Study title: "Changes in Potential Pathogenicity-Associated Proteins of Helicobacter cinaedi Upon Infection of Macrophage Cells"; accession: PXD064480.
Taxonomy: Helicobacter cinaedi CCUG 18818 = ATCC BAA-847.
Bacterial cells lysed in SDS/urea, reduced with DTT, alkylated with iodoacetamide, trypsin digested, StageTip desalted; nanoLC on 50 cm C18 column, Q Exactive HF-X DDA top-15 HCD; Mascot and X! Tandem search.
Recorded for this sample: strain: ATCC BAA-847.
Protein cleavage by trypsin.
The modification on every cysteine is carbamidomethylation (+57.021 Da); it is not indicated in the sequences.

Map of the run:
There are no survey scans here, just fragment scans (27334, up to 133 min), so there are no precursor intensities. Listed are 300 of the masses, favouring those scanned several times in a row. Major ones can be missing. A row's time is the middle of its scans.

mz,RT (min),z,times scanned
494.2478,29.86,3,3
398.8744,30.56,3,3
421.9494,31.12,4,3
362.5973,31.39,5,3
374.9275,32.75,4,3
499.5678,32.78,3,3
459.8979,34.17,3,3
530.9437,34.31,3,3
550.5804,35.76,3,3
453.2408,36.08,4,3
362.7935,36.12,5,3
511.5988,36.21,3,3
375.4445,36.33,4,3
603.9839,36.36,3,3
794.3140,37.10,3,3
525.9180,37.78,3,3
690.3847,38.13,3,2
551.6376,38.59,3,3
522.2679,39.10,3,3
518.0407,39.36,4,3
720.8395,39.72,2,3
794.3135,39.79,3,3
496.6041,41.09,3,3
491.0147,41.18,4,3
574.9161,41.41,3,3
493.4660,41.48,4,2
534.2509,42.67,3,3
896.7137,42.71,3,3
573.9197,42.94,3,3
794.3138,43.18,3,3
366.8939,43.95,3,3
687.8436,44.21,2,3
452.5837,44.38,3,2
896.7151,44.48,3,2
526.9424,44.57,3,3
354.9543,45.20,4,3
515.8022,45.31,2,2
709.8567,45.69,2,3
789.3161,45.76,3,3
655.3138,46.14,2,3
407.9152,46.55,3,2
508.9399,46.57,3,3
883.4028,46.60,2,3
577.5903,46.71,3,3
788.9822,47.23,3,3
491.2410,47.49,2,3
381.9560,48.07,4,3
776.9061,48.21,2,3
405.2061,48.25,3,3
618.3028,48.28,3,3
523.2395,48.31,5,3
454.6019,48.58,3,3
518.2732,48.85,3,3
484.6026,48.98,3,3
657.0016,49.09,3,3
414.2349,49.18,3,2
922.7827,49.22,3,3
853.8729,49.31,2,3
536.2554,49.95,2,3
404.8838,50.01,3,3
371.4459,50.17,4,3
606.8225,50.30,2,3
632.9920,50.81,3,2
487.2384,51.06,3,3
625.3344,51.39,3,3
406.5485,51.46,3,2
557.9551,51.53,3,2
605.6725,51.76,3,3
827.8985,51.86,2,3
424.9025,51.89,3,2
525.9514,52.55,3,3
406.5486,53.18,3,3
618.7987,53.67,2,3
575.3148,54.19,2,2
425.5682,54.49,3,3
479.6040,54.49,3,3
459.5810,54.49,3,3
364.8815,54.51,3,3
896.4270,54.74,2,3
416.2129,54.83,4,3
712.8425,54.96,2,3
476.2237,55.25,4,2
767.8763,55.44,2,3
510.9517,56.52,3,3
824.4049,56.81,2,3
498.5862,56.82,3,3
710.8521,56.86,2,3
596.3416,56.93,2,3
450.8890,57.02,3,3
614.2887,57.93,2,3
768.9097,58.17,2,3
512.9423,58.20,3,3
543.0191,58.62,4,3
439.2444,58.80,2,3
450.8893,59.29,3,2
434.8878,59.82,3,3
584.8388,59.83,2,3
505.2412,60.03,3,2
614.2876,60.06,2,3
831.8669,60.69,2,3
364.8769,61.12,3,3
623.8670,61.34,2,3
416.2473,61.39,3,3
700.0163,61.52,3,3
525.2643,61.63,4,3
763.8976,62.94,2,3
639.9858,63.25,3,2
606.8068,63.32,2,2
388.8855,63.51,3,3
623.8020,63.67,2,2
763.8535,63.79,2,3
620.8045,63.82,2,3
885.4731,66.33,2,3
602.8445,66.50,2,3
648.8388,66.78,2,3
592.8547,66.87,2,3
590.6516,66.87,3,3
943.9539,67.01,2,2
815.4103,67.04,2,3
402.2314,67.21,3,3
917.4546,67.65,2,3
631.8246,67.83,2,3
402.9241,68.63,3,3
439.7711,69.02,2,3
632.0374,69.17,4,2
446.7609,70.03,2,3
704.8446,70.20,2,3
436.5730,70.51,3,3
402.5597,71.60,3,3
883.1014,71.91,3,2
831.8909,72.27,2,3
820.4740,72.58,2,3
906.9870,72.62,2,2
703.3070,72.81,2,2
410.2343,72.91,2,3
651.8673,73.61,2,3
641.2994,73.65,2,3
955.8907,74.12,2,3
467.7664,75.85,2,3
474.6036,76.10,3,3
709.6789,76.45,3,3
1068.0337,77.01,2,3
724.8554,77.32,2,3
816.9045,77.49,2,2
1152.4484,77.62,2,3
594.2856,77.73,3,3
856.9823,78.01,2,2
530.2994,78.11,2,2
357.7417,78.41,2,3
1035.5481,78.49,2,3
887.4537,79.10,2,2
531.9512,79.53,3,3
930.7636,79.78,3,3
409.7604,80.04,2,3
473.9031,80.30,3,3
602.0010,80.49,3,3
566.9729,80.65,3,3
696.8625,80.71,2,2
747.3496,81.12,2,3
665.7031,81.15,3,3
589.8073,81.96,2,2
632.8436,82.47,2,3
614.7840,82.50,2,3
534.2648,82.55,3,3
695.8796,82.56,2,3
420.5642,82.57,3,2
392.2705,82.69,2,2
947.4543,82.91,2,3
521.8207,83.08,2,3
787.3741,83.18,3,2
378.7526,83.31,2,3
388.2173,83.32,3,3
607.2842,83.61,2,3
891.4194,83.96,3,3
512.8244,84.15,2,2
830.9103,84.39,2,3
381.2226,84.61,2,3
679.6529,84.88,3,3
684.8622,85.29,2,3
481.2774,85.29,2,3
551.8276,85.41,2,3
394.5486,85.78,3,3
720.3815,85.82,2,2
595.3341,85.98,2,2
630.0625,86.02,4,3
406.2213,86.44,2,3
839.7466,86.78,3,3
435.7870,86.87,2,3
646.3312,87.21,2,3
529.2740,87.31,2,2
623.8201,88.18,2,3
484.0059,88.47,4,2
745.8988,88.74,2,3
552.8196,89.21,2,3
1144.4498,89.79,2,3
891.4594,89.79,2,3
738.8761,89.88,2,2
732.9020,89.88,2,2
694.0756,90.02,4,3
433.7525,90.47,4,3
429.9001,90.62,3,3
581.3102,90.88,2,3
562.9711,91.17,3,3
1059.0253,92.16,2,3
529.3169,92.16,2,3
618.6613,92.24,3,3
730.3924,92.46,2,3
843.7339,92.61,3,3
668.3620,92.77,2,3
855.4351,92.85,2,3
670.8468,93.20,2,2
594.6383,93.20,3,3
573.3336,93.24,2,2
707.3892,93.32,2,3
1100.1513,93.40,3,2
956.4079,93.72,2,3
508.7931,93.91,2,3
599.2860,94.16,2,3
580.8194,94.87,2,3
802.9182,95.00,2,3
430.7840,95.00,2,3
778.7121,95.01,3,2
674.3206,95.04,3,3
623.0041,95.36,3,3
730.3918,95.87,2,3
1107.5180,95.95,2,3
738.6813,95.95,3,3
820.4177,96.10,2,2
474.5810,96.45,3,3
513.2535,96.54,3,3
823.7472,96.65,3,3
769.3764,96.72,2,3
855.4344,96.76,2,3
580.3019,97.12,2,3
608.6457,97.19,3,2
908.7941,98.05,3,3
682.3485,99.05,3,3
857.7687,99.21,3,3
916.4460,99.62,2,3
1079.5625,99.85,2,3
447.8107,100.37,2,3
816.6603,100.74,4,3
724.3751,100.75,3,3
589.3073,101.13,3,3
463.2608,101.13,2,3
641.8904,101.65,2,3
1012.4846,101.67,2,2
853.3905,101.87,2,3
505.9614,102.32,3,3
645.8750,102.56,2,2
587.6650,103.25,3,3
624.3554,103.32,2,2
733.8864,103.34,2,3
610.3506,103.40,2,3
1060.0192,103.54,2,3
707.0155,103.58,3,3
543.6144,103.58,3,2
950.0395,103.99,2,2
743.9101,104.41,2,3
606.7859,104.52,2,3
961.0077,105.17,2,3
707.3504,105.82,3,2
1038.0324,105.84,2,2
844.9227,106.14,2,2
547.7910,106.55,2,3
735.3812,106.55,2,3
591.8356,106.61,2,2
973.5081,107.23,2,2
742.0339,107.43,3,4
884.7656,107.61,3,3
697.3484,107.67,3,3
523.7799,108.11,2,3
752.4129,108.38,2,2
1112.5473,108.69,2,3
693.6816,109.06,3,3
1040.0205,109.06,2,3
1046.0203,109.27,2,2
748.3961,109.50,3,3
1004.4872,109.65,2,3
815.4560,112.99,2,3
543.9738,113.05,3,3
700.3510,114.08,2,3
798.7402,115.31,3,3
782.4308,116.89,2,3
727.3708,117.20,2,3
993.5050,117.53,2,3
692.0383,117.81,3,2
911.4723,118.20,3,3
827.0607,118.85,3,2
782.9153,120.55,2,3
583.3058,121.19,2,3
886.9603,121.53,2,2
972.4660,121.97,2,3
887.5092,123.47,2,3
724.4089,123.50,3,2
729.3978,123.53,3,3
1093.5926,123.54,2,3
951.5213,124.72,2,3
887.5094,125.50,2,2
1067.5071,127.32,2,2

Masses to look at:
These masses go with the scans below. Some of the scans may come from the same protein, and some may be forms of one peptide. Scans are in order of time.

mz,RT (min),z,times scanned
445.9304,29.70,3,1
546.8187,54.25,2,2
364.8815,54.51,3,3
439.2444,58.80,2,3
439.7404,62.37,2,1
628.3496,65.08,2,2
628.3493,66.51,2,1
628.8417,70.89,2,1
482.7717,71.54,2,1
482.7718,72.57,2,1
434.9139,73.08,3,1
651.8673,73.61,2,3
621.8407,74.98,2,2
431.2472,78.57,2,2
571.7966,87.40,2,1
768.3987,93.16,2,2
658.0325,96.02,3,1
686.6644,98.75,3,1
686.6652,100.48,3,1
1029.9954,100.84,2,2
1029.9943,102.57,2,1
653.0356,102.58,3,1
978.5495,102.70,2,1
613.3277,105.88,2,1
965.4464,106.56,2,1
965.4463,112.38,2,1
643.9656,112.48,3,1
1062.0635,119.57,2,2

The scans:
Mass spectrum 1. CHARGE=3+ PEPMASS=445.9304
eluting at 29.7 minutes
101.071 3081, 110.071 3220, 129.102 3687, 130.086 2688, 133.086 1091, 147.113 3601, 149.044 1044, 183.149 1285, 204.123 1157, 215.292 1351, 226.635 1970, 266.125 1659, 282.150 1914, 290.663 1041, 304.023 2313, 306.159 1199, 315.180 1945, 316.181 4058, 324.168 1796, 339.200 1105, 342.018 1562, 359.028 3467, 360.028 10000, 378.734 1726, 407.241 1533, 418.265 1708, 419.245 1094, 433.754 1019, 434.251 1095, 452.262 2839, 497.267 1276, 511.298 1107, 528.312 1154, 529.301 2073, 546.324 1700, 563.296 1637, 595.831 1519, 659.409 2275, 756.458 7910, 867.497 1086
Leading candidate: KSVHQPLQTGIK - secure
Explained peaks: Imm-Q at 101.071, Imm-H at 110.071, y1-H2O at 129.102, y1-NH3 at 130.086, y1 at 147.113, b4²⁺ at 226.635, internal HQ at 266.125, b5-NH3²⁺ at 282.150, b5²⁺ at 290.663, internal SVH at 324.168, internal QPL at 339.200, y7²⁺ at 378.734, y4 at 418.265, y8-H2O²⁺ at 433.754, b4-H2O at 434.251, b4 at 452.262, y9²⁺ at 511.298, y5-H2O at 528.312, y5-NH3 at 529.301, y5 at 546.324, b5-NH3 at 563.296, y11-NH3²⁺ at 595.831, y6 at 659.409, y7 at 756.458, y8-NH3 at 867.497

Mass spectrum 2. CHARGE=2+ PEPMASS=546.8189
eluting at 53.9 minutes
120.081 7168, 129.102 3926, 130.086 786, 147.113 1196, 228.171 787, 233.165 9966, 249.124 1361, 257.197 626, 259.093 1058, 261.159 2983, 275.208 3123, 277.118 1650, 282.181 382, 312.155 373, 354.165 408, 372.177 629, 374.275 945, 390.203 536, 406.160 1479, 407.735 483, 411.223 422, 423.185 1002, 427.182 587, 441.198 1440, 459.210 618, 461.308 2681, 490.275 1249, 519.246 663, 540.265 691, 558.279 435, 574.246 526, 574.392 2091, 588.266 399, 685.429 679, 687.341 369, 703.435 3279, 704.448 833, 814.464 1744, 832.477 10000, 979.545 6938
Leading candidate: IFEEISVKK - secure
Explained peaks: Imm-F at 120.081, y1-H2O at 129.102, y1-NH3 at 130.086, y1 at 147.113, internal VK at 228.171, a2 at 233.165, internal FE-CO at 249.124, y2-H2O at 257.197, internal EE at 259.093, b2 at 261.159, y2 at 275.208, internal FE at 277.118, internal EEI-H2O at 354.165, internal EEI at 372.177, y3 at 374.275, b3 at 390.203, internal FEE at 406.160, y7-H2O²⁺ at 407.735, internal EEIS at 459.210, y4 at 461.308, y8²⁺ at 490.275, b4 at 519.246, y5 at 574.392, y6-H2O at 685.429, y6 at 703.435, y7-H2O at 814.464, y7 at 832.477, y8 at 979.545

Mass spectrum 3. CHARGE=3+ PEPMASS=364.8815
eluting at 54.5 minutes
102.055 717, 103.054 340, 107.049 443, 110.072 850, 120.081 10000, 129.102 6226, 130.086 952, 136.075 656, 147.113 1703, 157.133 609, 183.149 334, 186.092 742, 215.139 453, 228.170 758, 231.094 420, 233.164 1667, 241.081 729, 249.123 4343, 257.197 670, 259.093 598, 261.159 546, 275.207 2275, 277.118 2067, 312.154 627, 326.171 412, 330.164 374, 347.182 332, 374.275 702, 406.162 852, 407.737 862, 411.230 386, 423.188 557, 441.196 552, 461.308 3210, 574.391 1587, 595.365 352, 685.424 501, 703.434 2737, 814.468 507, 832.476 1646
The same neutral mass as scan 2, in a different charge state. The peaks in common include that scan's b2, y1, y2, y3, y4, y5, y6 and y7.
Leading candidate: IFEEISVKK - secure
Explained peaks: Imm-E at 102.055, Imm-F at 120.081, y1-H2O at 129.102, y1-NH3 at 130.086, y1 at 147.113, internal VK at 228.170, a2 at 233.164, internal EE-H2O at 241.081, internal FE-CO at 249.123, y2-H2O at 257.197, internal EE at 259.093, b2 at 261.159, y2 at 275.207, internal FE at 277.118, internal EIS-H2O at 312.154, internal EIS at 330.164, y3 at 374.275, internal FEE at 406.162, y7-H2O²⁺ at 407.737, y4 at 461.308, y5 at 574.391, y6-H2O at 685.424, y6 at 703.434, y7-H2O at 814.468, y7 at 832.476

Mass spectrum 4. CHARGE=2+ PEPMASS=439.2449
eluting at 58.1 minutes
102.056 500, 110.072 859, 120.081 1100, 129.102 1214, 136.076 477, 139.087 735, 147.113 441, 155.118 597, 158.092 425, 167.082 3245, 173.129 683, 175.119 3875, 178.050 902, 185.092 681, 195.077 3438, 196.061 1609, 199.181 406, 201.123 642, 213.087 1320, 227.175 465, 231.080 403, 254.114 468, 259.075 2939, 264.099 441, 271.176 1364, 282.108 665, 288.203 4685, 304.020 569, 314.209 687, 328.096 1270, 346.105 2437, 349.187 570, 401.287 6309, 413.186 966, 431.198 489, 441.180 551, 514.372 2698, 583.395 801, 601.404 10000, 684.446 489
Leading candidate: EM[Oxidation]SLILR - secure
Explained peaks: a1 at 102.056, y1-NH3 at 158.092, internal SL-CO at 173.129, y1 at 175.119, internal LI-CO at 199.181, internal SL at 201.123, b2-CH4SO at 213.087, internal LI at 227.175, b2-H2O at 259.075, y2-NH3 at 271.176, y2 at 288.203, internal SLI at 314.209, b3-H2O at 346.105, y3 at 401.287, y4 at 514.372, y5-H2O at 583.395, y5 at 601.404

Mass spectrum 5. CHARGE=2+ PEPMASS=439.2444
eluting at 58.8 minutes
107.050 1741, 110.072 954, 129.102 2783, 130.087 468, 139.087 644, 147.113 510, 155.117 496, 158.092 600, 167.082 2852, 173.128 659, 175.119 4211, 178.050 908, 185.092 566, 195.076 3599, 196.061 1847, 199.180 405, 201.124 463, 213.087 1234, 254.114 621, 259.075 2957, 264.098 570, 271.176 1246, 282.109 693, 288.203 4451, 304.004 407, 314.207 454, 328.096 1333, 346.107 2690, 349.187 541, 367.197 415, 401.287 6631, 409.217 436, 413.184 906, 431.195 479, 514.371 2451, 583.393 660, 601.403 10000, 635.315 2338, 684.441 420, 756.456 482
Same precursor as scan 4. Shared peaks include that scan's y1, y2, y3, y4 and y5.
Leading candidate: EM[Oxidation]SLILR - secure
Explained peaks: y1-NH3 at 158.092, internal SL-CO at 173.128, y1 at 175.119, internal SL at 201.124, b2-CH4SO at 213.087, b2-H2O at 259.075, y2-NH3 at 271.176, y2 at 288.203, internal SLI at 314.207, b3-H2O at 346.107, y3 at 401.287, y4 at 514.371, y5-H2O at 583.393, y5 at 601.403, y6-CH4SO at 684.441

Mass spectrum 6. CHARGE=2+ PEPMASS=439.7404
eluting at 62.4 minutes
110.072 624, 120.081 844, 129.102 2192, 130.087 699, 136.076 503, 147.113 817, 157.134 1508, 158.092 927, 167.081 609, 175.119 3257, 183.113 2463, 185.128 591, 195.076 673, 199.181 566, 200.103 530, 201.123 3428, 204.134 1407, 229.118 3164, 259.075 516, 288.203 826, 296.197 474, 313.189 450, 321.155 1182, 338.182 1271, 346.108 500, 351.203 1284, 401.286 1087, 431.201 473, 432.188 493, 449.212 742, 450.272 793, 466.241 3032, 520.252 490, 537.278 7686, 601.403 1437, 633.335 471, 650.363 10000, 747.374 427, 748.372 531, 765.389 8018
Leading candidate: LDLAQYR - secure
Explained peaks: Imm-Y at 136.076, internal LA-CO at 157.134, y1-NH3 at 158.092, y1 at 175.119, internal LA at 185.128, internal AQ at 200.103, a2 at 201.123, b2 at 229.118, internal LAQ at 313.189, y2-NH3 at 321.155, y2 at 338.182, y3-NH3 at 449.212, y3 at 466.241, y4-NH3 at 520.252, y4 at 537.278, y5-NH3 at 633.335, y5 at 650.363, y6-H2O at 747.374, y6 at 765.389

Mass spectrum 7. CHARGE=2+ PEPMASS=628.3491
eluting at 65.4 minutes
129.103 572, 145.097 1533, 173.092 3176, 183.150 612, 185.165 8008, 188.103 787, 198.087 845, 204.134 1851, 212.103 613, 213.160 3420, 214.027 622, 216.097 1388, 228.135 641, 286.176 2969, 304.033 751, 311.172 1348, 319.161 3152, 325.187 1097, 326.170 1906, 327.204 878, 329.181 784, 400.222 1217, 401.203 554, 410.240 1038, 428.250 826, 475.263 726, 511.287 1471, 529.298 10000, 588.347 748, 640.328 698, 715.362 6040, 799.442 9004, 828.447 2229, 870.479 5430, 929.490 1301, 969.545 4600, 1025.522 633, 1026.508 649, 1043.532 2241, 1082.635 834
Leading candidate: VINTLGEPIDGK - secure
Explained peaks: y1-H2O at 129.103, a2 at 185.165, internal NT-CO at 188.103, internal NT-H2O at 198.087, y2 at 204.134, b2 at 213.160, internal NT at 216.097, internal IN at 228.135, internal INT-H2O at 311.172, y3 at 319.161, internal PID at 326.170, b3 at 327.204, internal INT at 329.181, internal TLGE at 401.203, b4-H2O at 410.240, b4 at 428.250, y5-H2O at 511.287, y5 at 529.298, y6-H2O at 640.328, y7 at 715.362, y8 at 828.447, y9 at 929.490, y10-H2O at 1025.522, y10-NH3 at 1026.508, y10 at 1043.532
Another precursor seems to contribute: TAIVAPNIATQR, 2+, precursor 627.86. Ions: b2 at 173.092, b3 at 286.176, y4 at 475.263, y5 at 588.347, y7 at 799.442, y8 at 870.479, y9 at 969.545, y10 at 1082.635

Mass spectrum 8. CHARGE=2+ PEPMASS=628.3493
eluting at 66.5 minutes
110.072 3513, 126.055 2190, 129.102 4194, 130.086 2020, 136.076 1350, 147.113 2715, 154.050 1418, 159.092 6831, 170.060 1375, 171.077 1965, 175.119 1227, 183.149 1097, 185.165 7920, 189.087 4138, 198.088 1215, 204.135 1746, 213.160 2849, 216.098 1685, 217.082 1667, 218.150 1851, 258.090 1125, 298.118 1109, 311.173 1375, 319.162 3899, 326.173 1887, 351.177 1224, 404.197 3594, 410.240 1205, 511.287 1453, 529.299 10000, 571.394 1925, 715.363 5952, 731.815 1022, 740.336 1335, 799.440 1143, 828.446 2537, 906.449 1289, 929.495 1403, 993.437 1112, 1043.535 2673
The same precursor as scan 7. Recurring here: scan 7's b2, y2, y3, y5, y7, y8, y9 and y10.
Leading candidate: VINTLGEPIDGK - secure
Explained peaks: y1-H2O at 129.102, y1-NH3 at 130.086, y1 at 147.113, a2 at 185.165, internal NT-H2O at 198.088, y2 at 204.135, b2 at 213.160, internal NT at 216.098, y3 at 319.162, internal PID at 326.173, b4-H2O at 410.240, y5-H2O at 511.287, y5 at 529.299, y7 at 715.363, y8 at 828.446, y9 at 929.495, y10 at 1043.535

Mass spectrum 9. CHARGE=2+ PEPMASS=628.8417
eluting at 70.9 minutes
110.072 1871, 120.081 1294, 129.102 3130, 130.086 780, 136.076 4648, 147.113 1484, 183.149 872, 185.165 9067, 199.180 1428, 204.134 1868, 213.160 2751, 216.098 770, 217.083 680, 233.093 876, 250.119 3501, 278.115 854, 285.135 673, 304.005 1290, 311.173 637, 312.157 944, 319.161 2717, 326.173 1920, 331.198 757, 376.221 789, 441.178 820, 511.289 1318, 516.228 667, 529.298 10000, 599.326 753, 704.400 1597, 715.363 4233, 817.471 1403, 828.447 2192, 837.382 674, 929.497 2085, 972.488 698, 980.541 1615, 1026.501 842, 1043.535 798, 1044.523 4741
Compared with scan 8, the neutral mass is about 0.98 Da heavier. The peaks in common include that scan's b2, y1, y2, y3, y5, y7, y8 and y9. Moved by the same mass: scan 8's y10 to 1044.523.
Leading candidate: VIN[Deamidated]TLGEPIDGK - secure
Explained peaks: y1-H2O at 129.102, y1-NH3 at 130.086, y1 at 147.113, a2 at 185.165, y2 at 204.134, b2 at 213.160, internal N[Deamidated]T at 217.083, y3 at 319.161, internal PID at 326.173, y5-H2O at 511.289, y5 at 529.298, y7 at 715.363, y8 at 828.447, y9 at 929.497, y10 at 1044.523

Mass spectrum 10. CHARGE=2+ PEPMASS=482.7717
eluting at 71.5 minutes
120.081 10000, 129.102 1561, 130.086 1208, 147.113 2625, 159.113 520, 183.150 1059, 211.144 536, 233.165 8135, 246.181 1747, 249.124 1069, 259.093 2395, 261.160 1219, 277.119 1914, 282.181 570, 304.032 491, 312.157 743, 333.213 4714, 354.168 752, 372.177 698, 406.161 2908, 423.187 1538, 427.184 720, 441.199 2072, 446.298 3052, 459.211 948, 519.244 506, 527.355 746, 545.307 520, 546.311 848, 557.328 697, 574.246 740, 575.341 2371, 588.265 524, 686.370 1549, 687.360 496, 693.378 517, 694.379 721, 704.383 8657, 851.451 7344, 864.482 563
Compared with scan 3, the neutral mass is about 128.09 Da lighter. The peaks in common include scan 3's b2 and y1. Moved by the same mass: scan 3's y3 to 246.181 (y2 here), y4 to 333.213 (y3 here), y5 to 446.298 (y4 here), y6 to 575.341 (y5 here), y7 to 704.383 (y6 here).
Leading candidate: IFEEISVK - secure
Explained peaks: Imm-F at 120.081, y1-H2O at 129.102, y1-NH3 at 130.086, y1 at 147.113, a2 at 233.165, y2 at 246.181, internal FE-CO at 249.124, internal EE at 259.093, b2 at 261.160, internal FE at 277.119, y3 at 333.213, internal EEI-H2O at 354.168, internal EEI at 372.177, internal FEE at 406.161, y4 at 446.298, internal EEIS at 459.211, b4 at 519.244, y5-H2O at 557.328, y5 at 575.341, y6-H2O at 686.370, y6-NH3 at 687.360, y6 at 704.383, y7 at 851.451

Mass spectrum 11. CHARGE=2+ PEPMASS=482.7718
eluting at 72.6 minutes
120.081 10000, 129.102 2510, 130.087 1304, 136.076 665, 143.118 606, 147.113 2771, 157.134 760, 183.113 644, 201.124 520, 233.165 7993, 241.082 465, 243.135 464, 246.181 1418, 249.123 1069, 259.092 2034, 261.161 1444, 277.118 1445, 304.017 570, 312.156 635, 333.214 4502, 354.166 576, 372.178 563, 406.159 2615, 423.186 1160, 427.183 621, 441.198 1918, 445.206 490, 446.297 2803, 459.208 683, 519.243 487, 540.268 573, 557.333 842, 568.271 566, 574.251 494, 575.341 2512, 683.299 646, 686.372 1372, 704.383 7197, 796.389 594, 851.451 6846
Same precursor as scan 10. Recurring here: scan 10's b4, y1, y2, y3, y4, y5, y6 and y7.
Leading candidate: IFEEISVK - secure
Explained peaks: Imm-F at 120.081, y1-H2O at 129.102, y1-NH3 at 130.087, y1 at 147.113, internal IS-H2O at 183.113, internal IS at 201.124, a2 at 233.165, internal EE-H2O at 241.082, internal EI at 243.135, y2 at 246.181, internal FE-CO at 249.123, internal EE at 259.092, b2 at 261.161, internal FE at 277.118, y3 at 333.214, internal EEI-H2O at 354.166, internal EEI at 372.178, internal FEE at 406.159, y4 at 446.297, internal EEIS at 459.208, b4 at 519.243, y5-H2O at 557.333, y5 at 575.341, y6-H2O at 686.372, y6 at 704.383, y7 at 851.451

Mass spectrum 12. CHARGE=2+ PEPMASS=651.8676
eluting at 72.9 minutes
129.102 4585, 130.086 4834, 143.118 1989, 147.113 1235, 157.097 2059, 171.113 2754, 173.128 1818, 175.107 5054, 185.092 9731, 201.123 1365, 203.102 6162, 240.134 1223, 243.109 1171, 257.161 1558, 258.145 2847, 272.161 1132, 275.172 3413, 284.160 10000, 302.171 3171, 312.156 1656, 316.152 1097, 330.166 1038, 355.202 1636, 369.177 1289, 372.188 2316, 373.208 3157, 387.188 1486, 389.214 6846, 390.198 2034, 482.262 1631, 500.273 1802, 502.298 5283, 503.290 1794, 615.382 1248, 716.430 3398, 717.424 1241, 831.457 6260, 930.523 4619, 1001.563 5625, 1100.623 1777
Leading candidate: TTVAVDTIINQK - secure
Explained peaks: y1-H2O at 129.102, y1-NH3 at 130.086, internal VA-CO at 143.118, y1 at 147.113, internal VA at 171.113, internal TV-CO at 173.128, a2 at 175.107, b2-H2O at 185.092, internal TV at 201.123, b2 at 203.102, internal NQ at 243.109, y2-H2O at 257.161, y2-NH3 at 258.145, internal TVA at 272.161, y2 at 275.172, b3-H2O at 284.160, b3 at 302.171, internal DTI-H2O at 312.156, internal VDT at 316.152, internal DTI at 330.166, y3-NH3 at 372.188, b4 at 373.208, internal AVDT at 387.188, y3 at 389.214, y4 at 502.298, y5 at 615.382, y6 at 716.430, y7 at 831.457, y8 at 930.523, y9 at 1001.563, y10 at 1100.623

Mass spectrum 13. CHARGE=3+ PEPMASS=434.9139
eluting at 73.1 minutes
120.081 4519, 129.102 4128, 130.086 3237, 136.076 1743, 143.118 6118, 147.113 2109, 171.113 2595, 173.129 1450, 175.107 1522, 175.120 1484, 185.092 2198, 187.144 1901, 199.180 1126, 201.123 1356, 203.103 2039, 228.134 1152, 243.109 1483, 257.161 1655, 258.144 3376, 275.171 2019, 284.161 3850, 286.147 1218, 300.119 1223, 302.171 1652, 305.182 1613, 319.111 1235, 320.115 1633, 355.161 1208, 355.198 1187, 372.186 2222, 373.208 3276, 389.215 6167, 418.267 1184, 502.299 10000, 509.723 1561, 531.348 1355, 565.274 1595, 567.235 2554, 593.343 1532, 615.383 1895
The same neutral mass as scan 12, in a different charge state and at about the same time. Recurring here: scan 12's b2, b3, b4, y1, y2, y3, y4 and y5.
Leading candidate: TTVAVDTIINQK - secure
Explained peaks: y1-H2O at 129.102, y1-NH3 at 130.086, internal VA-CO at 143.118, y1 at 147.113, internal VA at 171.113, internal TV-CO at 173.129, a2 at 175.107, b2-H2O at 185.092, internal TV at 201.123, b2 at 203.103, internal IN at 228.134, internal NQ at 243.109, y2-H2O at 257.161, y2-NH3 at 258.144, y2 at 275.171, b3-H2O at 284.161, b3 at 302.171, b4-H2O at 355.198, y3-NH3 at 372.186, b4 at 373.208, y3 at 389.215, y4 at 502.299, y5 at 615.383

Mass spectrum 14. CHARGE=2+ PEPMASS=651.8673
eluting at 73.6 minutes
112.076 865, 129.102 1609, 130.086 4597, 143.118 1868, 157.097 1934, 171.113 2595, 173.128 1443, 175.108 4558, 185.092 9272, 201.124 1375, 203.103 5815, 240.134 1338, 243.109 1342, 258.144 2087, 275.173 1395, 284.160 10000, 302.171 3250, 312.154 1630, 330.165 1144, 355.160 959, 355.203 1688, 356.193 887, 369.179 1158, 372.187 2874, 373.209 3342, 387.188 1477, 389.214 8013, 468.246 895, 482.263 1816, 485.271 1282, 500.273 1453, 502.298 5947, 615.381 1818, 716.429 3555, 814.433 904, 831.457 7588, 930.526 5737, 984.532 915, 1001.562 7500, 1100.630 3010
The same neutral mass as scan 13, at another charge. Shared peaks include scan 13's b2, b3, b4, y2, y3, y4 and y5.
Leading candidate: TTVAVDTIINQK - secure
Explained peaks: y1-H2O at 129.102, y1-NH3 at 130.086, internal VA-CO at 143.118, internal VA at 171.113, internal TV-CO at 173.128, a2 at 175.108, b2-H2O at 185.092, internal TV at 201.124, b2 at 203.103, internal NQ at 243.109, y2-NH3 at 258.144, y2 at 275.173, b3-H2O at 284.160, b3 at 302.171, internal DTI-H2O at 312.154, internal DTI at 330.165, internal INQ at 356.193, y3-NH3 at 372.187, b4 at 373.209, internal AVDT at 387.188, y3 at 389.214, y4-NH3 at 485.271, y4 at 502.298, y5 at 615.381, y6 at 716.429, y7-NH3 at 814.433, y7 at 831.457, y8 at 930.526, y9-NH3 at 984.532, y9 at 1001.562, y10 at 1100.630

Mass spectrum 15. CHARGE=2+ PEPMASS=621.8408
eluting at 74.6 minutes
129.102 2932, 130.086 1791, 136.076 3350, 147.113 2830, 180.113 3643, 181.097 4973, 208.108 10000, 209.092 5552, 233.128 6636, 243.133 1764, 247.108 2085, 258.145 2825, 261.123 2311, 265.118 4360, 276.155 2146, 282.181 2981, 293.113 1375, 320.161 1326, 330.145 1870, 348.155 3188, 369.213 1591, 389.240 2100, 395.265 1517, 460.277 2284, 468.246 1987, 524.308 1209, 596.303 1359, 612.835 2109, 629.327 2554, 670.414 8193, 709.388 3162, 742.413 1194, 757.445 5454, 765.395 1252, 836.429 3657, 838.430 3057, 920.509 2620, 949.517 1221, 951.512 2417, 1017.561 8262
Leading candidate: QPPYSPLAIEK - secure
Explained peaks: y1-H2O at 129.102, y1-NH3 at 130.086, Imm-Y at 136.076, y1 at 147.113, b2-H2O at 208.108, b2-NH3 at 209.092, internal PY-CO at 233.128, internal IE at 243.133, y2-H2O at 258.145, internal PY at 261.123, y2 at 276.155, internal PLA at 282.181, internal PYS-H2O at 330.145, internal PYS at 348.155, internal SPLA at 369.213, y3 at 389.240, internal PLAI at 395.265, y4 at 460.277, internal PLAIE at 524.308, p-H2O²⁺ at 612.835, internal PYSPLA at 629.327, y6 at 670.414, y7 at 757.445, b7-H2O at 765.395, b8-H2O at 836.429, y8 at 920.509, b9-H2O at 949.517, y9 at 1017.561

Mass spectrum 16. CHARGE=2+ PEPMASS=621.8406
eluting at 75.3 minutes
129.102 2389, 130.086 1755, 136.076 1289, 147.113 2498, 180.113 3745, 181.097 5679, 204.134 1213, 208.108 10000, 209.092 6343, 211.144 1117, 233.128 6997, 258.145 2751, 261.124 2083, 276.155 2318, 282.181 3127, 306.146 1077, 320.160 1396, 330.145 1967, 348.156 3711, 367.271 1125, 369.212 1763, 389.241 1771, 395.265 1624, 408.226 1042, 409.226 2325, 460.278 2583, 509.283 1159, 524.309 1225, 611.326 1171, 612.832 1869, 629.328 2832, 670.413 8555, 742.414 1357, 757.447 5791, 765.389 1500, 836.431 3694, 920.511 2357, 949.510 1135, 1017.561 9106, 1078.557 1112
The same precursor as scan 15. Shared peaks include scan 15's y1, y2, y3, y4, y6, y7, y8 and y9.
Leading candidate: QPPYSPLAIEK - secure
Explained peaks: y1-H2O at 129.102, y1-NH3 at 130.086, Imm-Y at 136.076, y1 at 147.113, b2-H2O at 208.108, b2-NH3 at 209.092, internal PL at 211.144, internal PY-CO at 233.128, y2-H2O at 258.145, internal PY at 261.124, y2 at 276.155, internal PLA at 282.181, b3-NH3 at 306.146, internal PYS-H2O at 330.145, internal PYS at 348.156, internal SPLA at 369.212, y3 at 389.241, internal PLAI at 395.265, y4 at 460.278, y9²⁺ at 509.283, internal PLAIE at 524.309, p-H2O²⁺ at 612.832, internal PYSPLA at 629.328, y6 at 670.413, y7 at 757.447, b7-H2O at 765.389, b8-H2O at 836.431, y8 at 920.511, b9-H2O at 949.510, y9 at 1017.561, b10-H2O at 1078.557

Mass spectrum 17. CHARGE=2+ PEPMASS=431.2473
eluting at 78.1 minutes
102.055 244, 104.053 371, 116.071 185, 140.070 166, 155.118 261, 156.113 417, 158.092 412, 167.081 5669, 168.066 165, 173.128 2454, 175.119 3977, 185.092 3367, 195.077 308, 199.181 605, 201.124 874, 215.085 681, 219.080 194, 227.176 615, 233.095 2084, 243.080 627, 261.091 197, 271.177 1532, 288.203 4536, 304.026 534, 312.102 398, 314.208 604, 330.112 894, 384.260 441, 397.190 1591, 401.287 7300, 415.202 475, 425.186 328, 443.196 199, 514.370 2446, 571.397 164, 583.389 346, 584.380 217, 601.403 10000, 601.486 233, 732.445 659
Against scan 5, the neutral mass is about 15.99 Da lighter. Shared peaks include scan 5's y1, y2, y3, y4 and y5.
Leading candidate: EMSLILR - secure
Explained peaks: a1 at 102.055, Imm-M at 104.053, y1-NH3 at 158.092, internal SL-CO at 173.128, y1 at 175.119, internal LI-CO at 199.181, internal SL at 201.124, internal MS at 219.080, internal LI at 227.176, a2 at 233.095, b2-H2O at 243.080, b2 at 261.091, y2-NH3 at 271.177, y2 at 288.203, internal SLI at 314.208, b3-H2O at 330.112, y3-NH3 at 384.260, y3 at 401.287, b4-H2O at 443.196, y4 at 514.370, y5-H2O at 583.389, y5-NH3 at 584.380, y5 at 601.403, y6 at 732.445

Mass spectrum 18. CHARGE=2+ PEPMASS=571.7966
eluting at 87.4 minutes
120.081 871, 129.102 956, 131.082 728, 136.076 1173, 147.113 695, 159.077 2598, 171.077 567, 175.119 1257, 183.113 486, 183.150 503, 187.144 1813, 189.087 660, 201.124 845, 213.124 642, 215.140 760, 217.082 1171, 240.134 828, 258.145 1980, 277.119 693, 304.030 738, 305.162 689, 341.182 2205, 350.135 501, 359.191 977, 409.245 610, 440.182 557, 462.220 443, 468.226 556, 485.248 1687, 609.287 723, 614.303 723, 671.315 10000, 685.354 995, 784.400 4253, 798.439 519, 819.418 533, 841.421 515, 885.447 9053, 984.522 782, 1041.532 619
Leading candidate: TGVTIGEYFR - secure
Explained peaks: Imm-F at 120.081, a2 at 131.082, Imm-Y at 136.076, b2 at 159.077, y1 at 175.119, internal VT-H2O at 183.113, internal TI-CO at 187.144, internal VT at 201.124, internal TI at 215.140, b3-H2O at 240.134, b3 at 258.145, y2-NH3 at 305.162, b4-H2O at 341.182, internal GEY at 350.135, b4 at 359.191, internal EYF at 440.182, y3-NH3 at 468.226, y3 at 485.248, y5 at 671.315, y6 at 784.400, y7 at 885.447, y8 at 984.522, y9 at 1041.532

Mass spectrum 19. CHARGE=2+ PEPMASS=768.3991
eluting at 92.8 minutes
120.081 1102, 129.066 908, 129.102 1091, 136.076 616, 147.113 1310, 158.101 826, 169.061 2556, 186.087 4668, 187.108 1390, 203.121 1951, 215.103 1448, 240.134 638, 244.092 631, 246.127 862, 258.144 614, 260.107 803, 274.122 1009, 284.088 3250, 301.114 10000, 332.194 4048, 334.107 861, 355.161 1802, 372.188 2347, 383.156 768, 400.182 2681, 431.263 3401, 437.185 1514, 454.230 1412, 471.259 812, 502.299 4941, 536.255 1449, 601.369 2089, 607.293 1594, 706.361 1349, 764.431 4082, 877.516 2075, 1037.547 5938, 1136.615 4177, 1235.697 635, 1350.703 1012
Leading candidate: GQDVVCIYVAVGQK - secure
Explained peaks: y1-H2O at 129.102, Imm-Y at 136.076, y1 at 147.113, b2-NH3 at 169.061, b2 at 186.087, internal DV-CO at 187.108, internal DV at 215.103, internal QD at 244.092, internal CI-CO at 246.127, y2-NH3 at 258.144, internal VC at 260.107, internal CI at 274.122, b3-NH3 at 284.088, b3 at 301.114, y3 at 332.194, a4 at 372.188, b4-NH3 at 383.156, b4 at 400.182, y4 at 431.263, internal CIY at 437.185, y5 at 502.299, internal VCIY at 536.255, y6 at 601.369, y7 at 764.431, y8 at 877.516, y9 at 1037.547, y10 at 1136.615, y12 at 1350.703

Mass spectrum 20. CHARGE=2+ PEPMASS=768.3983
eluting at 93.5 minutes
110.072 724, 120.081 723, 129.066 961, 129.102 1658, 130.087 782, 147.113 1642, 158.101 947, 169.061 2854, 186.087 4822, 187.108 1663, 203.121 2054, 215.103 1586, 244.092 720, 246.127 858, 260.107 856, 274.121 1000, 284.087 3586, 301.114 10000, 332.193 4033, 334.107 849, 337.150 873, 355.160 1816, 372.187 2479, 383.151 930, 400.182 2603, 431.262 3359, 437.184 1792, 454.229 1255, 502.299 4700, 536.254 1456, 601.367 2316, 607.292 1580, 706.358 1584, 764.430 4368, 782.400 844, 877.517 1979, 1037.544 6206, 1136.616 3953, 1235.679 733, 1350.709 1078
The same precursor as scan 19. Recurring here: scan 19's y4, y5, y6, y7, y8, y9, y10 and y12.
Leading candidate: GQDVVCIYVAVGQK - secure
Explained peaks: y1-H2O at 129.102, y1-NH3 at 130.087, y1 at 147.113, b2-NH3 at 169.061, b2 at 186.087, internal DV-CO at 187.108, internal DV at 215.103, internal QD at 244.092, internal CI-CO at 246.127, internal VC at 260.107, internal CI at 274.121, b3-NH3 at 284.087, b3 at 301.114, y3 at 332.193, a4 at 372.187, b4 at 400.182, y4 at 431.262, internal CIY at 437.184, y5 at 502.299, internal VCIY at 536.254, y6 at 601.367, y7 at 764.430, y8 at 877.517, y9 at 1037.544, y10 at 1136.616, y11 at 1235.679, y12 at 1350.709

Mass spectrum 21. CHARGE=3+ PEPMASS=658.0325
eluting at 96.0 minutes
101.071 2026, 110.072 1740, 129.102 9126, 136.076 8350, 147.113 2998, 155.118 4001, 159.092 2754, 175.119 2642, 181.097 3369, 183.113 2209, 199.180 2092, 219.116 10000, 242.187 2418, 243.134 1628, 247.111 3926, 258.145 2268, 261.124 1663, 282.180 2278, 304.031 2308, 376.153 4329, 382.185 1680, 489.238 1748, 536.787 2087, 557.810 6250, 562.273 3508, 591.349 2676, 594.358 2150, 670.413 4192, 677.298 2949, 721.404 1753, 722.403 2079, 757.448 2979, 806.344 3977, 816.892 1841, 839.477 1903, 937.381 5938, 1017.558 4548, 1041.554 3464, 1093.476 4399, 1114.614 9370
Compared with scan 15, this peptide measures about 729.41 Da heavier. The peaks in common include scan 15's y1, y6, y7 and y9.
Leading candidate: M[Oxidation]VEILKQPPYSPLAIEK - secure
Explained peaks: Imm-Q at 101.071, y1-H2O at 129.102, Imm-Y at 136.076, y1 at 147.113, b2-CH4SO at 183.113, a2 at 219.116, internal LK at 242.187, internal EI at 243.134, b2 at 247.111, y2-H2O at 258.145, internal PY at 261.124, internal PLA at 282.180, b3 at 376.153, b4 at 489.238, y10²⁺ at 557.810, y6 at 670.413, y7 at 757.448, y9 at 1017.558, y10 at 1114.614

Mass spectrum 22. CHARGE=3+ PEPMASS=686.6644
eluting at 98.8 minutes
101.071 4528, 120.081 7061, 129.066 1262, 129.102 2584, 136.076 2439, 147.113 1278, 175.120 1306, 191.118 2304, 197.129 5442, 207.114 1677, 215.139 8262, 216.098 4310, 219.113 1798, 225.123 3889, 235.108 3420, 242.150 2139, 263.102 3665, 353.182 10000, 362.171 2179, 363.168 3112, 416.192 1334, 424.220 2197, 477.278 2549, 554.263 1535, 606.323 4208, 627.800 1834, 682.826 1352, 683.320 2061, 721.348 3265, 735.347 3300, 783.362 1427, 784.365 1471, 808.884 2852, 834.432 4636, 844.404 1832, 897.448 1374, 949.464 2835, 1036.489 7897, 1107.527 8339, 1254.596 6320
Leading candidate: ELQAFSQFASDLDESSRK - secure
Explained peaks: Imm-Q at 101.071, Imm-F at 120.081, y1-H2O at 129.102, y1 at 147.113, internal AF-CO at 191.118, internal FS-CO at 207.114, a2 at 215.139, internal SQ at 216.098, internal AF at 219.113, b2-H2O at 225.123, internal FS at 235.108, internal LQ at 242.150, b3-H2O at 353.182, internal FSQ at 363.168, b4-H2O at 424.220, y4 at 477.278, y10²⁺ at 554.263, y5 at 606.323, y11²⁺ at 627.800, y12-H2O²⁺ at 682.826, y12-NH3²⁺ at 683.320, y6 at 721.348, y13²⁺ at 735.347, y14²⁺ at 808.884, y7 at 834.432, y15²⁺ at 844.404, y8 at 949.464, y9 at 1036.489, y10 at 1107.527, y11 at 1254.596

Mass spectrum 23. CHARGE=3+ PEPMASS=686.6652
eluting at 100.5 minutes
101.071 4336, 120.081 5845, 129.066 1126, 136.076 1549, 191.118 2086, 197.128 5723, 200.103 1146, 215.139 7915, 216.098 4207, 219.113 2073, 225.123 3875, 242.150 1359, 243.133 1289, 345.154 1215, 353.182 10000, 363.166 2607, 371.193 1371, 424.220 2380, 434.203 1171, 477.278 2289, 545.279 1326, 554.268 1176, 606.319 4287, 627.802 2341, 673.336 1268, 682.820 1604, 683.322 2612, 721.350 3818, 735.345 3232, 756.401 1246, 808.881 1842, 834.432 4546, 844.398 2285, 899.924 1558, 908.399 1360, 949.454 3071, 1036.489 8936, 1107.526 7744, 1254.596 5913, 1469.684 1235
The same precursor as scan 22, but 2 min later. The peaks in common include scan 22's y9, y10, y10²⁺, y11, y11²⁺, y13²⁺, y14²⁺ and y15²⁺.
Leading candidate: ELQAFSQFASDLDESSRK - secure
Explained peaks: Imm-Q at 101.071, Imm-F at 120.081, internal AF-CO at 191.118, internal QA at 200.103, a2 at 215.139, internal SQ at 216.098, internal AF at 219.113, b2-H2O at 225.123, internal LQ at 242.150, b2 at 243.133, internal FSQ-H2O at 345.154, b3-H2O at 353.182, internal FSQ at 363.166, b3 at 371.193, b4-H2O at 424.220, internal QAFS at 434.203, y4 at 477.278, y10²⁺ at 554.268, y5 at 606.319, y11²⁺ at 627.802, y12-H2O²⁺ at 682.820, y12-NH3²⁺ at 683.322, y6 at 721.350, y13²⁺ at 735.345, y14²⁺ at 808.881, y7 at 834.432, y15²⁺ at 844.398, y16-NH3²⁺ at 899.924, y8 at 949.454, y9 at 1036.489, y10 at 1107.526, y11 at 1254.596, y13 at 1469.684

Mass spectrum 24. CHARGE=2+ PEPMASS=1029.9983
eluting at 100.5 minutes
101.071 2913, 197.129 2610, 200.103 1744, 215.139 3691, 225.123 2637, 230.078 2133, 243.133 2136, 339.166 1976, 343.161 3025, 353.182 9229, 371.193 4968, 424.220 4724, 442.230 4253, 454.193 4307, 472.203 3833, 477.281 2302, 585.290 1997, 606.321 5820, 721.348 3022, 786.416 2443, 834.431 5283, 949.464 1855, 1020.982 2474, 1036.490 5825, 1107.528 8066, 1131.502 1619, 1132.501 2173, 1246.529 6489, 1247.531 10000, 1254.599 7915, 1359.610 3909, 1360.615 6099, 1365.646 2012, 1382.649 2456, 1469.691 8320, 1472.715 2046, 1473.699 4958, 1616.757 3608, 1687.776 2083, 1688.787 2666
Leading candidate: ELQAFSQFASDLDESSRK at M+1 - secure
Explained peaks: Imm-Q at 101.071, internal QA at 200.103, a2 at 215.139, b2-H2O at 225.123, b2 at 243.133, b3-H2O at 353.182, b3 at 371.193, b4-H2O at 424.220, b4 at 442.230, y4 at 477.281, y5 at 606.321, y6 at 721.348, y7 at 834.431, y8 at 949.464, p-NH3²⁺ at 1020.982, y9 at 1036.490, y10 at 1107.528, y11 at 1254.599, y12 at 1382.649, y13 at 1469.691, y14 at 1616.757

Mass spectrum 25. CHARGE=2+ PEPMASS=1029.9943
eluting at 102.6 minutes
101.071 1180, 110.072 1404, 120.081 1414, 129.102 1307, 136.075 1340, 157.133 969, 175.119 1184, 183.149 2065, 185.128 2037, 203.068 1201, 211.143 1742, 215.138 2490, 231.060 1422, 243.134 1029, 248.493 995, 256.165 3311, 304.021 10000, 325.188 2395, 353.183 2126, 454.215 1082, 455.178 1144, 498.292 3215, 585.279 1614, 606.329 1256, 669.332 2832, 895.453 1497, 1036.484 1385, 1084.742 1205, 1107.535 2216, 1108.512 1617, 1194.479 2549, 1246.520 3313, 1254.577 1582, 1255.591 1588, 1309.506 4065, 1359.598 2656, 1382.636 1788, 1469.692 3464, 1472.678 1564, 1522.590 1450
Leading candidate: ELQAFSQFASDLDESSRK at M+1 - probable
Explained peaks: Imm-Q at 101.071, Imm-F at 120.081, y1-H2O at 129.102, a2 at 215.138, b2 at 243.134, b3-H2O at 353.183, y5 at 606.329, y9 at 1036.484, y10 at 1107.535, y11 at 1254.577, y12 at 1382.636, y13 at 1469.692

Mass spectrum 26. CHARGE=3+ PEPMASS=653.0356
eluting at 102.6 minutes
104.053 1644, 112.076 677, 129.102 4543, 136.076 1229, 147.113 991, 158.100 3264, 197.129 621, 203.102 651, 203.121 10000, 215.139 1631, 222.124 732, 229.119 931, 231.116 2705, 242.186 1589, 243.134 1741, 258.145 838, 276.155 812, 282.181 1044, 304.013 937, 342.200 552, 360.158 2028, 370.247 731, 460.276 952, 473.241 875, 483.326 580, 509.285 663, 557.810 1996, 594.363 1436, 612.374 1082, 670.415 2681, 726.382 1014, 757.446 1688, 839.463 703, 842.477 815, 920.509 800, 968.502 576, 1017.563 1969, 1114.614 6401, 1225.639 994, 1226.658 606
Leading candidate: MVEILKQPPYSPLAIEK at M+1 - secure
Explained peaks: Imm-M at 104.053, y1-H2O at 129.102, Imm-Y at 136.076, y1 at 147.113, a2 at 203.121, internal EI-CO at 215.139, internal VE at 229.119, b2 at 231.116, internal LK at 242.186, internal EI at 243.134, y2-H2O at 258.145, y2 at 276.155, internal PLA at 282.181, internal VEI at 342.200, b3 at 360.158, internal LKQ at 370.247, y4 at 460.276, b4 at 473.241, internal ILKQ at 483.326, y9²⁺ at 509.285, y10²⁺ at 557.810, y6 at 670.415, y7 at 757.446, b7 at 842.477, y8 at 920.509, y9 at 1017.563, y10 at 1114.614, y11-NH3 at 1225.639

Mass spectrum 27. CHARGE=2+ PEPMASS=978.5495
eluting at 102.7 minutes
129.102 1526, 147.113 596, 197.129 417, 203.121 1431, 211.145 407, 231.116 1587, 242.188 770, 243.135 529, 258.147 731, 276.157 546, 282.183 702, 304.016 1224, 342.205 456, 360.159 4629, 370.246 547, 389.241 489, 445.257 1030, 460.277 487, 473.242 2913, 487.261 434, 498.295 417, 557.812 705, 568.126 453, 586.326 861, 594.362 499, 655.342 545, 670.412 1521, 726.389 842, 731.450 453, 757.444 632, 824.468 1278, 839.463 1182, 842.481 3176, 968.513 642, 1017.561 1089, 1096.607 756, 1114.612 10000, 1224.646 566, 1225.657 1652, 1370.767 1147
Against scan 21, this peptide measures about 15.99 Da lighter. Recurring here: that scan's y1, y6, y7, y9, y10 and y10²⁺. Shifted by that mass: scan 21's b2 to 231.116, b3 to 360.159, b4 to 473.242.
Leading candidate: MVEILKQPPYSPLAIEK - secure
Explained peaks: y1-H2O at 129.102, y1 at 147.113, a2 at 203.121, internal PL at 211.145, b2 at 231.116, internal LK at 242.188, internal EI at 243.135, y2-H2O at 258.147, y2 at 276.157, internal PLA at 282.183, internal VEI at 342.205, b3 at 360.159, internal LKQ at 370.246, y3 at 389.241, y4 at 460.277, b4 at 473.242, y10²⁺ at 557.812, b5 at 586.326, internal PPYSPL at 655.342, y6 at 670.412, y7 at 757.444, b7-H2O at 824.468, b7 at 842.481, y9 at 1017.561, y10-H2O at 1096.607, y10 at 1114.612, y11-NH3 at 1225.657, y12 at 1370.767

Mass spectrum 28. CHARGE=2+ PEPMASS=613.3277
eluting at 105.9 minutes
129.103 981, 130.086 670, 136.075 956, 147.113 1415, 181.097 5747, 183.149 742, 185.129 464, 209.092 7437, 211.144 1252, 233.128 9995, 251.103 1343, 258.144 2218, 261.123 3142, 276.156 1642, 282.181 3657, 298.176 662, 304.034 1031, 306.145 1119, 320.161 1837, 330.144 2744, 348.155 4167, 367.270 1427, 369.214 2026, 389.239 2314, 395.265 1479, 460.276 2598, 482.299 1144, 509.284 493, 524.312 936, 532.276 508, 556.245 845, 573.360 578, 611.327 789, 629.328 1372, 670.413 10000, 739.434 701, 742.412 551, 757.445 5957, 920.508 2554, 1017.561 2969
Compared with scan 16, the neutral mass is about 17.03 Da lighter. The peaks in common include scan 16's y2, y3, y4, y6, y7, y8, y9 and y9²⁺.
Leading candidate: [Gln->pyro-Glu]-QPPYSPLAIEK - secure
Explained peaks: y1-H2O at 129.103, y1-NH3 at 130.086, Imm-Y at 136.075, y1 at 147.113, a2 at 181.097, internal PL-CO at 183.149, internal LA at 185.129, b2 at 209.092, internal PL at 211.144, internal PY-CO at 233.128, internal YS at 251.103, y2-H2O at 258.144, internal PY at 261.123, y2 at 276.156, internal PLA at 282.181, internal SPL at 298.176, b3 at 306.145, internal PYS-H2O at 330.144, internal PYS at 348.155, internal SPLA at 369.214, y3 at 389.239, internal PLAI at 395.265, y4 at 460.276, y9²⁺ at 509.284, b5 at 556.245, y5 at 573.360, internal PYSPLA at 629.328, y6 at 670.413, y7-H2O at 739.434, y7 at 757.445, y8 at 920.508, y9 at 1017.561

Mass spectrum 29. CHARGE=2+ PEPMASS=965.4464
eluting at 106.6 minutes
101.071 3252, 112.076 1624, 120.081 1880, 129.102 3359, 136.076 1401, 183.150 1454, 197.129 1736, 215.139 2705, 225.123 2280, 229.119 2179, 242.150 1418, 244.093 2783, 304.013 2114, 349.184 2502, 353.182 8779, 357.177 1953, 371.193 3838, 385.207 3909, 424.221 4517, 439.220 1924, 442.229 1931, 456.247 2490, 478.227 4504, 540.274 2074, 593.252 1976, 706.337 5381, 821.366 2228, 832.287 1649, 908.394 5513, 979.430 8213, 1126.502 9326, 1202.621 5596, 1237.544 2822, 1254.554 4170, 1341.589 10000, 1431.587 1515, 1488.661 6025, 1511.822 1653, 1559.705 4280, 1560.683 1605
Relative to scan 22, the neutral mass is about 128.09 Da lighter. Moved by the same mass: scan 22's y4 to 349.184 (y3 here), y5 to 478.227 (y4 here), y6 to 593.252 (y5 here), y7 to 706.337 (y6 here), y8 to 821.366 (y7 here).
Leading candidate: ELQAFSQFASDLDESSR - secure
Explained peaks: Imm-Q at 101.071, Imm-F at 120.081, a2 at 215.139, b2-H2O at 225.123, internal DL at 229.119, internal LQ at 242.150, y3 at 349.184, b3-H2O at 353.182, b3 at 371.193, b4-H2O at 424.221, b4 at 442.229, y4 at 478.227, y5 at 593.252, y6 at 706.337, y7 at 821.366, y8 at 908.394, y9 at 979.430, y10 at 1126.502, y11-NH3 at 1237.544, y11 at 1254.554, y12 at 1341.589, y13 at 1488.661, y14 at 1559.705

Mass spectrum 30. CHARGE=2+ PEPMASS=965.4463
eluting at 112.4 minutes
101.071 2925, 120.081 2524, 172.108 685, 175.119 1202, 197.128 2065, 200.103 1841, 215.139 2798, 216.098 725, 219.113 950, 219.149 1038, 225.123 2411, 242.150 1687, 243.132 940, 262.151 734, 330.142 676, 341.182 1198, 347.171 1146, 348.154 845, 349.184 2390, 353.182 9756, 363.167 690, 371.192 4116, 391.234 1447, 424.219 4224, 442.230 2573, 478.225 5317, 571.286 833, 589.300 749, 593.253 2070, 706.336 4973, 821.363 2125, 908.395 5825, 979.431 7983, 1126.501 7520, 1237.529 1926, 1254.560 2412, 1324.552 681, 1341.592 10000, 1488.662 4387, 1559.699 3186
Same precursor as scan 29, but 6 min later. The peaks in common include scan 29's y7, y8, y9, y10, y11, y12, y13 and y14.
Leading candidate: ELQAFSQFASDLDESSR - secure
Explained peaks: Imm-Q at 101.071, Imm-F at 120.081, internal QA-CO at 172.108, y1 at 175.119, internal QA at 200.103, a2 at 215.139, internal SQ at 216.098, internal AF at 219.113, b2-H2O at 225.123, internal LQ at 242.150, b2 at 243.132, y2 at 262.151, internal QAF at 347.171, y3 at 349.184, b3-H2O at 353.182, internal FSQ at 363.167, b3 at 371.192, b4-H2O at 424.219, b4 at 442.230, y4 at 478.225, b5-H2O at 571.286, b5 at 589.300, y5 at 593.253, y6 at 706.336, y7 at 821.363, y8 at 908.395, y9 at 979.431, y10 at 1126.501, y11-NH3 at 1237.529, y11 at 1254.560, y12 at 1341.592, y13 at 1488.662, y14 at 1559.699

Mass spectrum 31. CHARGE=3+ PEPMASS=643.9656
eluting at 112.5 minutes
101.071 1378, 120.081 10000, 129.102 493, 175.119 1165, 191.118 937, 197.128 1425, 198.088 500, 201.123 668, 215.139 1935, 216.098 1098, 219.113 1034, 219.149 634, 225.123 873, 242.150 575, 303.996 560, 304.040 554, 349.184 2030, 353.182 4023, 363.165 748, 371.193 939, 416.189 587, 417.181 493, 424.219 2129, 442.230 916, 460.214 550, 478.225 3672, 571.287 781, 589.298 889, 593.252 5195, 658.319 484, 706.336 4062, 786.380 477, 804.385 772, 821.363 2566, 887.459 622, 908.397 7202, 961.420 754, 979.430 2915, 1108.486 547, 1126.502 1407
Same neutral mass as scan 30, in a different charge state and at about the same time. Recurring here: scan 30's y3, y4, y5, y6, y7, y8, y9 and y10.
Leading candidate: ELQAFSQFASDLDESSR - secure
Explained peaks: Imm-Q at 101.071, Imm-F at 120.081, y1 at 175.119, internal AF-CO at 191.118, internal SQ-H2O at 198.088, a2 at 215.139, internal SQ at 216.098, internal AF at 219.113, b2-H2O at 225.123, internal LQ at 242.150, y3 at 349.184, b3-H2O at 353.182, internal FSQ at 363.165, b3 at 371.193, b4-H2O at 424.219, b4 at 442.230, y4-H2O at 460.214, y4 at 478.225, b5-H2O at 571.287, b5 at 589.298, y5 at 593.252, b6-H2O at 658.319, y6 at 706.336, b7-H2O at 786.380, b7 at 804.385, y7 at 821.363, y8 at 908.397, y9-H2O at 961.420, y9 at 979.430, y10-H2O at 1108.486, y10 at 1126.502

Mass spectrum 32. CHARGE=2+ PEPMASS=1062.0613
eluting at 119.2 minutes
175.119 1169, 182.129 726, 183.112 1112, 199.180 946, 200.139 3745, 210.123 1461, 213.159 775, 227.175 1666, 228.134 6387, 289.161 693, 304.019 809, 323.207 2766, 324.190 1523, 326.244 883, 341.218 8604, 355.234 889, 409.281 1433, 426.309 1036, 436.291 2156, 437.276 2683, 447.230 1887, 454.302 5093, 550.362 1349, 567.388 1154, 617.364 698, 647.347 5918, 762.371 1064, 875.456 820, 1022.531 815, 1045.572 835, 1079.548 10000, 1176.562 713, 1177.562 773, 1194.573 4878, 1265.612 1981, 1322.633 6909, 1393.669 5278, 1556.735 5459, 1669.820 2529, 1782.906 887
Leading candidate: QVIIIYAGAN[Deamidated]GFLDSISANR - secure
Explained peaks: y1 at 175.119, internal II-CO at 199.180, a2 at 200.139, b2-H2O at 210.123, internal VI at 213.159, internal II at 227.175, b2 at 228.134, y2 at 289.161, b3-H2O at 323.207, b3-NH3 at 324.190, internal VII at 326.244, b3 at 341.218, a4 at 426.309, b4-H2O at 436.291, b4-NH3 at 437.276, y4 at 447.230, b4 at 454.302, b5-NH3 at 550.362, b5 at 567.388, y6 at 647.347, y7 at 762.371, y8 at 875.456, y9 at 1022.531, y10 at 1079.548, y11-H2O at 1176.562, y11-H2O M+1 at 1177.562, y11 at 1194.573, y12 at 1265.612, y13 at 1322.633, y14 at 1393.669, y15 at 1556.735, y16 at 1669.820, y17 at 1782.906

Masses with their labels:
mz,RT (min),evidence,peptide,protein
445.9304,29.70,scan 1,KSVHQPLQTGIK,atpA
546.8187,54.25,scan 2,IFEEISVKK,atpA
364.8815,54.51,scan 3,IFEEISVKK,atpA
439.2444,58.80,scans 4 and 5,EM[Oxidation]SLILR,atpA
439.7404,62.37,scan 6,LDLAQYR,atpA
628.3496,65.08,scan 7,VINTLGEPIDGK,atpA
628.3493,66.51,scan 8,VINTLGEPIDGK,atpA
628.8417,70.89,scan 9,VIN[Deamidated]TLGEPIDGK,atpA
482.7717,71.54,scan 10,IFEEISVK,atpA
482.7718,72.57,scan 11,IFEEISVK,atpA
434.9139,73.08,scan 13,TTVAVDTIINQK,atpA
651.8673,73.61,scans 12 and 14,TTVAVDTIINQK,atpA
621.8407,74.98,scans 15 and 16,QPPYSPLAIEK,atpA
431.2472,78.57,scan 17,EMSLILR,atpA
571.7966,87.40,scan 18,TGVTIGEYFR,atpA
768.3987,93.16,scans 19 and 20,GQDVVCIYVAVGQK,atpA
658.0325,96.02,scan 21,M[Oxidation]VEILKQPPYSPLAIEK,atpA
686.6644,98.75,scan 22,ELQAFSQFASDLDESSRK,atpA
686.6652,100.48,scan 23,ELQAFSQFASDLDESSRK,atpA
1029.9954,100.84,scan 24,ELQAFSQFASDLDESSRK at M+1,atpA
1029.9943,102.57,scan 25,ELQAFSQFASDLDESSRK at M+1,atpA
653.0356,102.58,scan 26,MVEILKQPPYSPLAIEK at M+1,atpA
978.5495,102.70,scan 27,MVEILKQPPYSPLAIEK,atpA
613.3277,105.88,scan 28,[Gln->pyro-Glu]-QPPYSPLAIEK,atpA
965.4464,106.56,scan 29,ELQAFSQFASDLDESSR,atpA
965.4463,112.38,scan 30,ELQAFSQFASDLDESSR,atpA
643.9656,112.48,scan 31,ELQAFSQFASDLDESSR,atpA
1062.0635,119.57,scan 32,QVIIIYAGAN[Deamidated]GFLDSISANR,atpA

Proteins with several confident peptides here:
- Scans 1, 2, 3, 4, 5, 6, 7, 8, 9, 10, 11, 12, 13, 14, 15, 16, 17, 18, 19, 20, 21, 22, 23, 24, 25, 26, 27, 28, 29, 30, 31 and 32: 14 peptides of ATP synthase subunit alpha (atpA, A0ABN0BD88). These scans cover residues 109-120, 142-153, 178-203, 243-252, 274-280, 386-410, 418-454 and 473-481 of its 504 residues.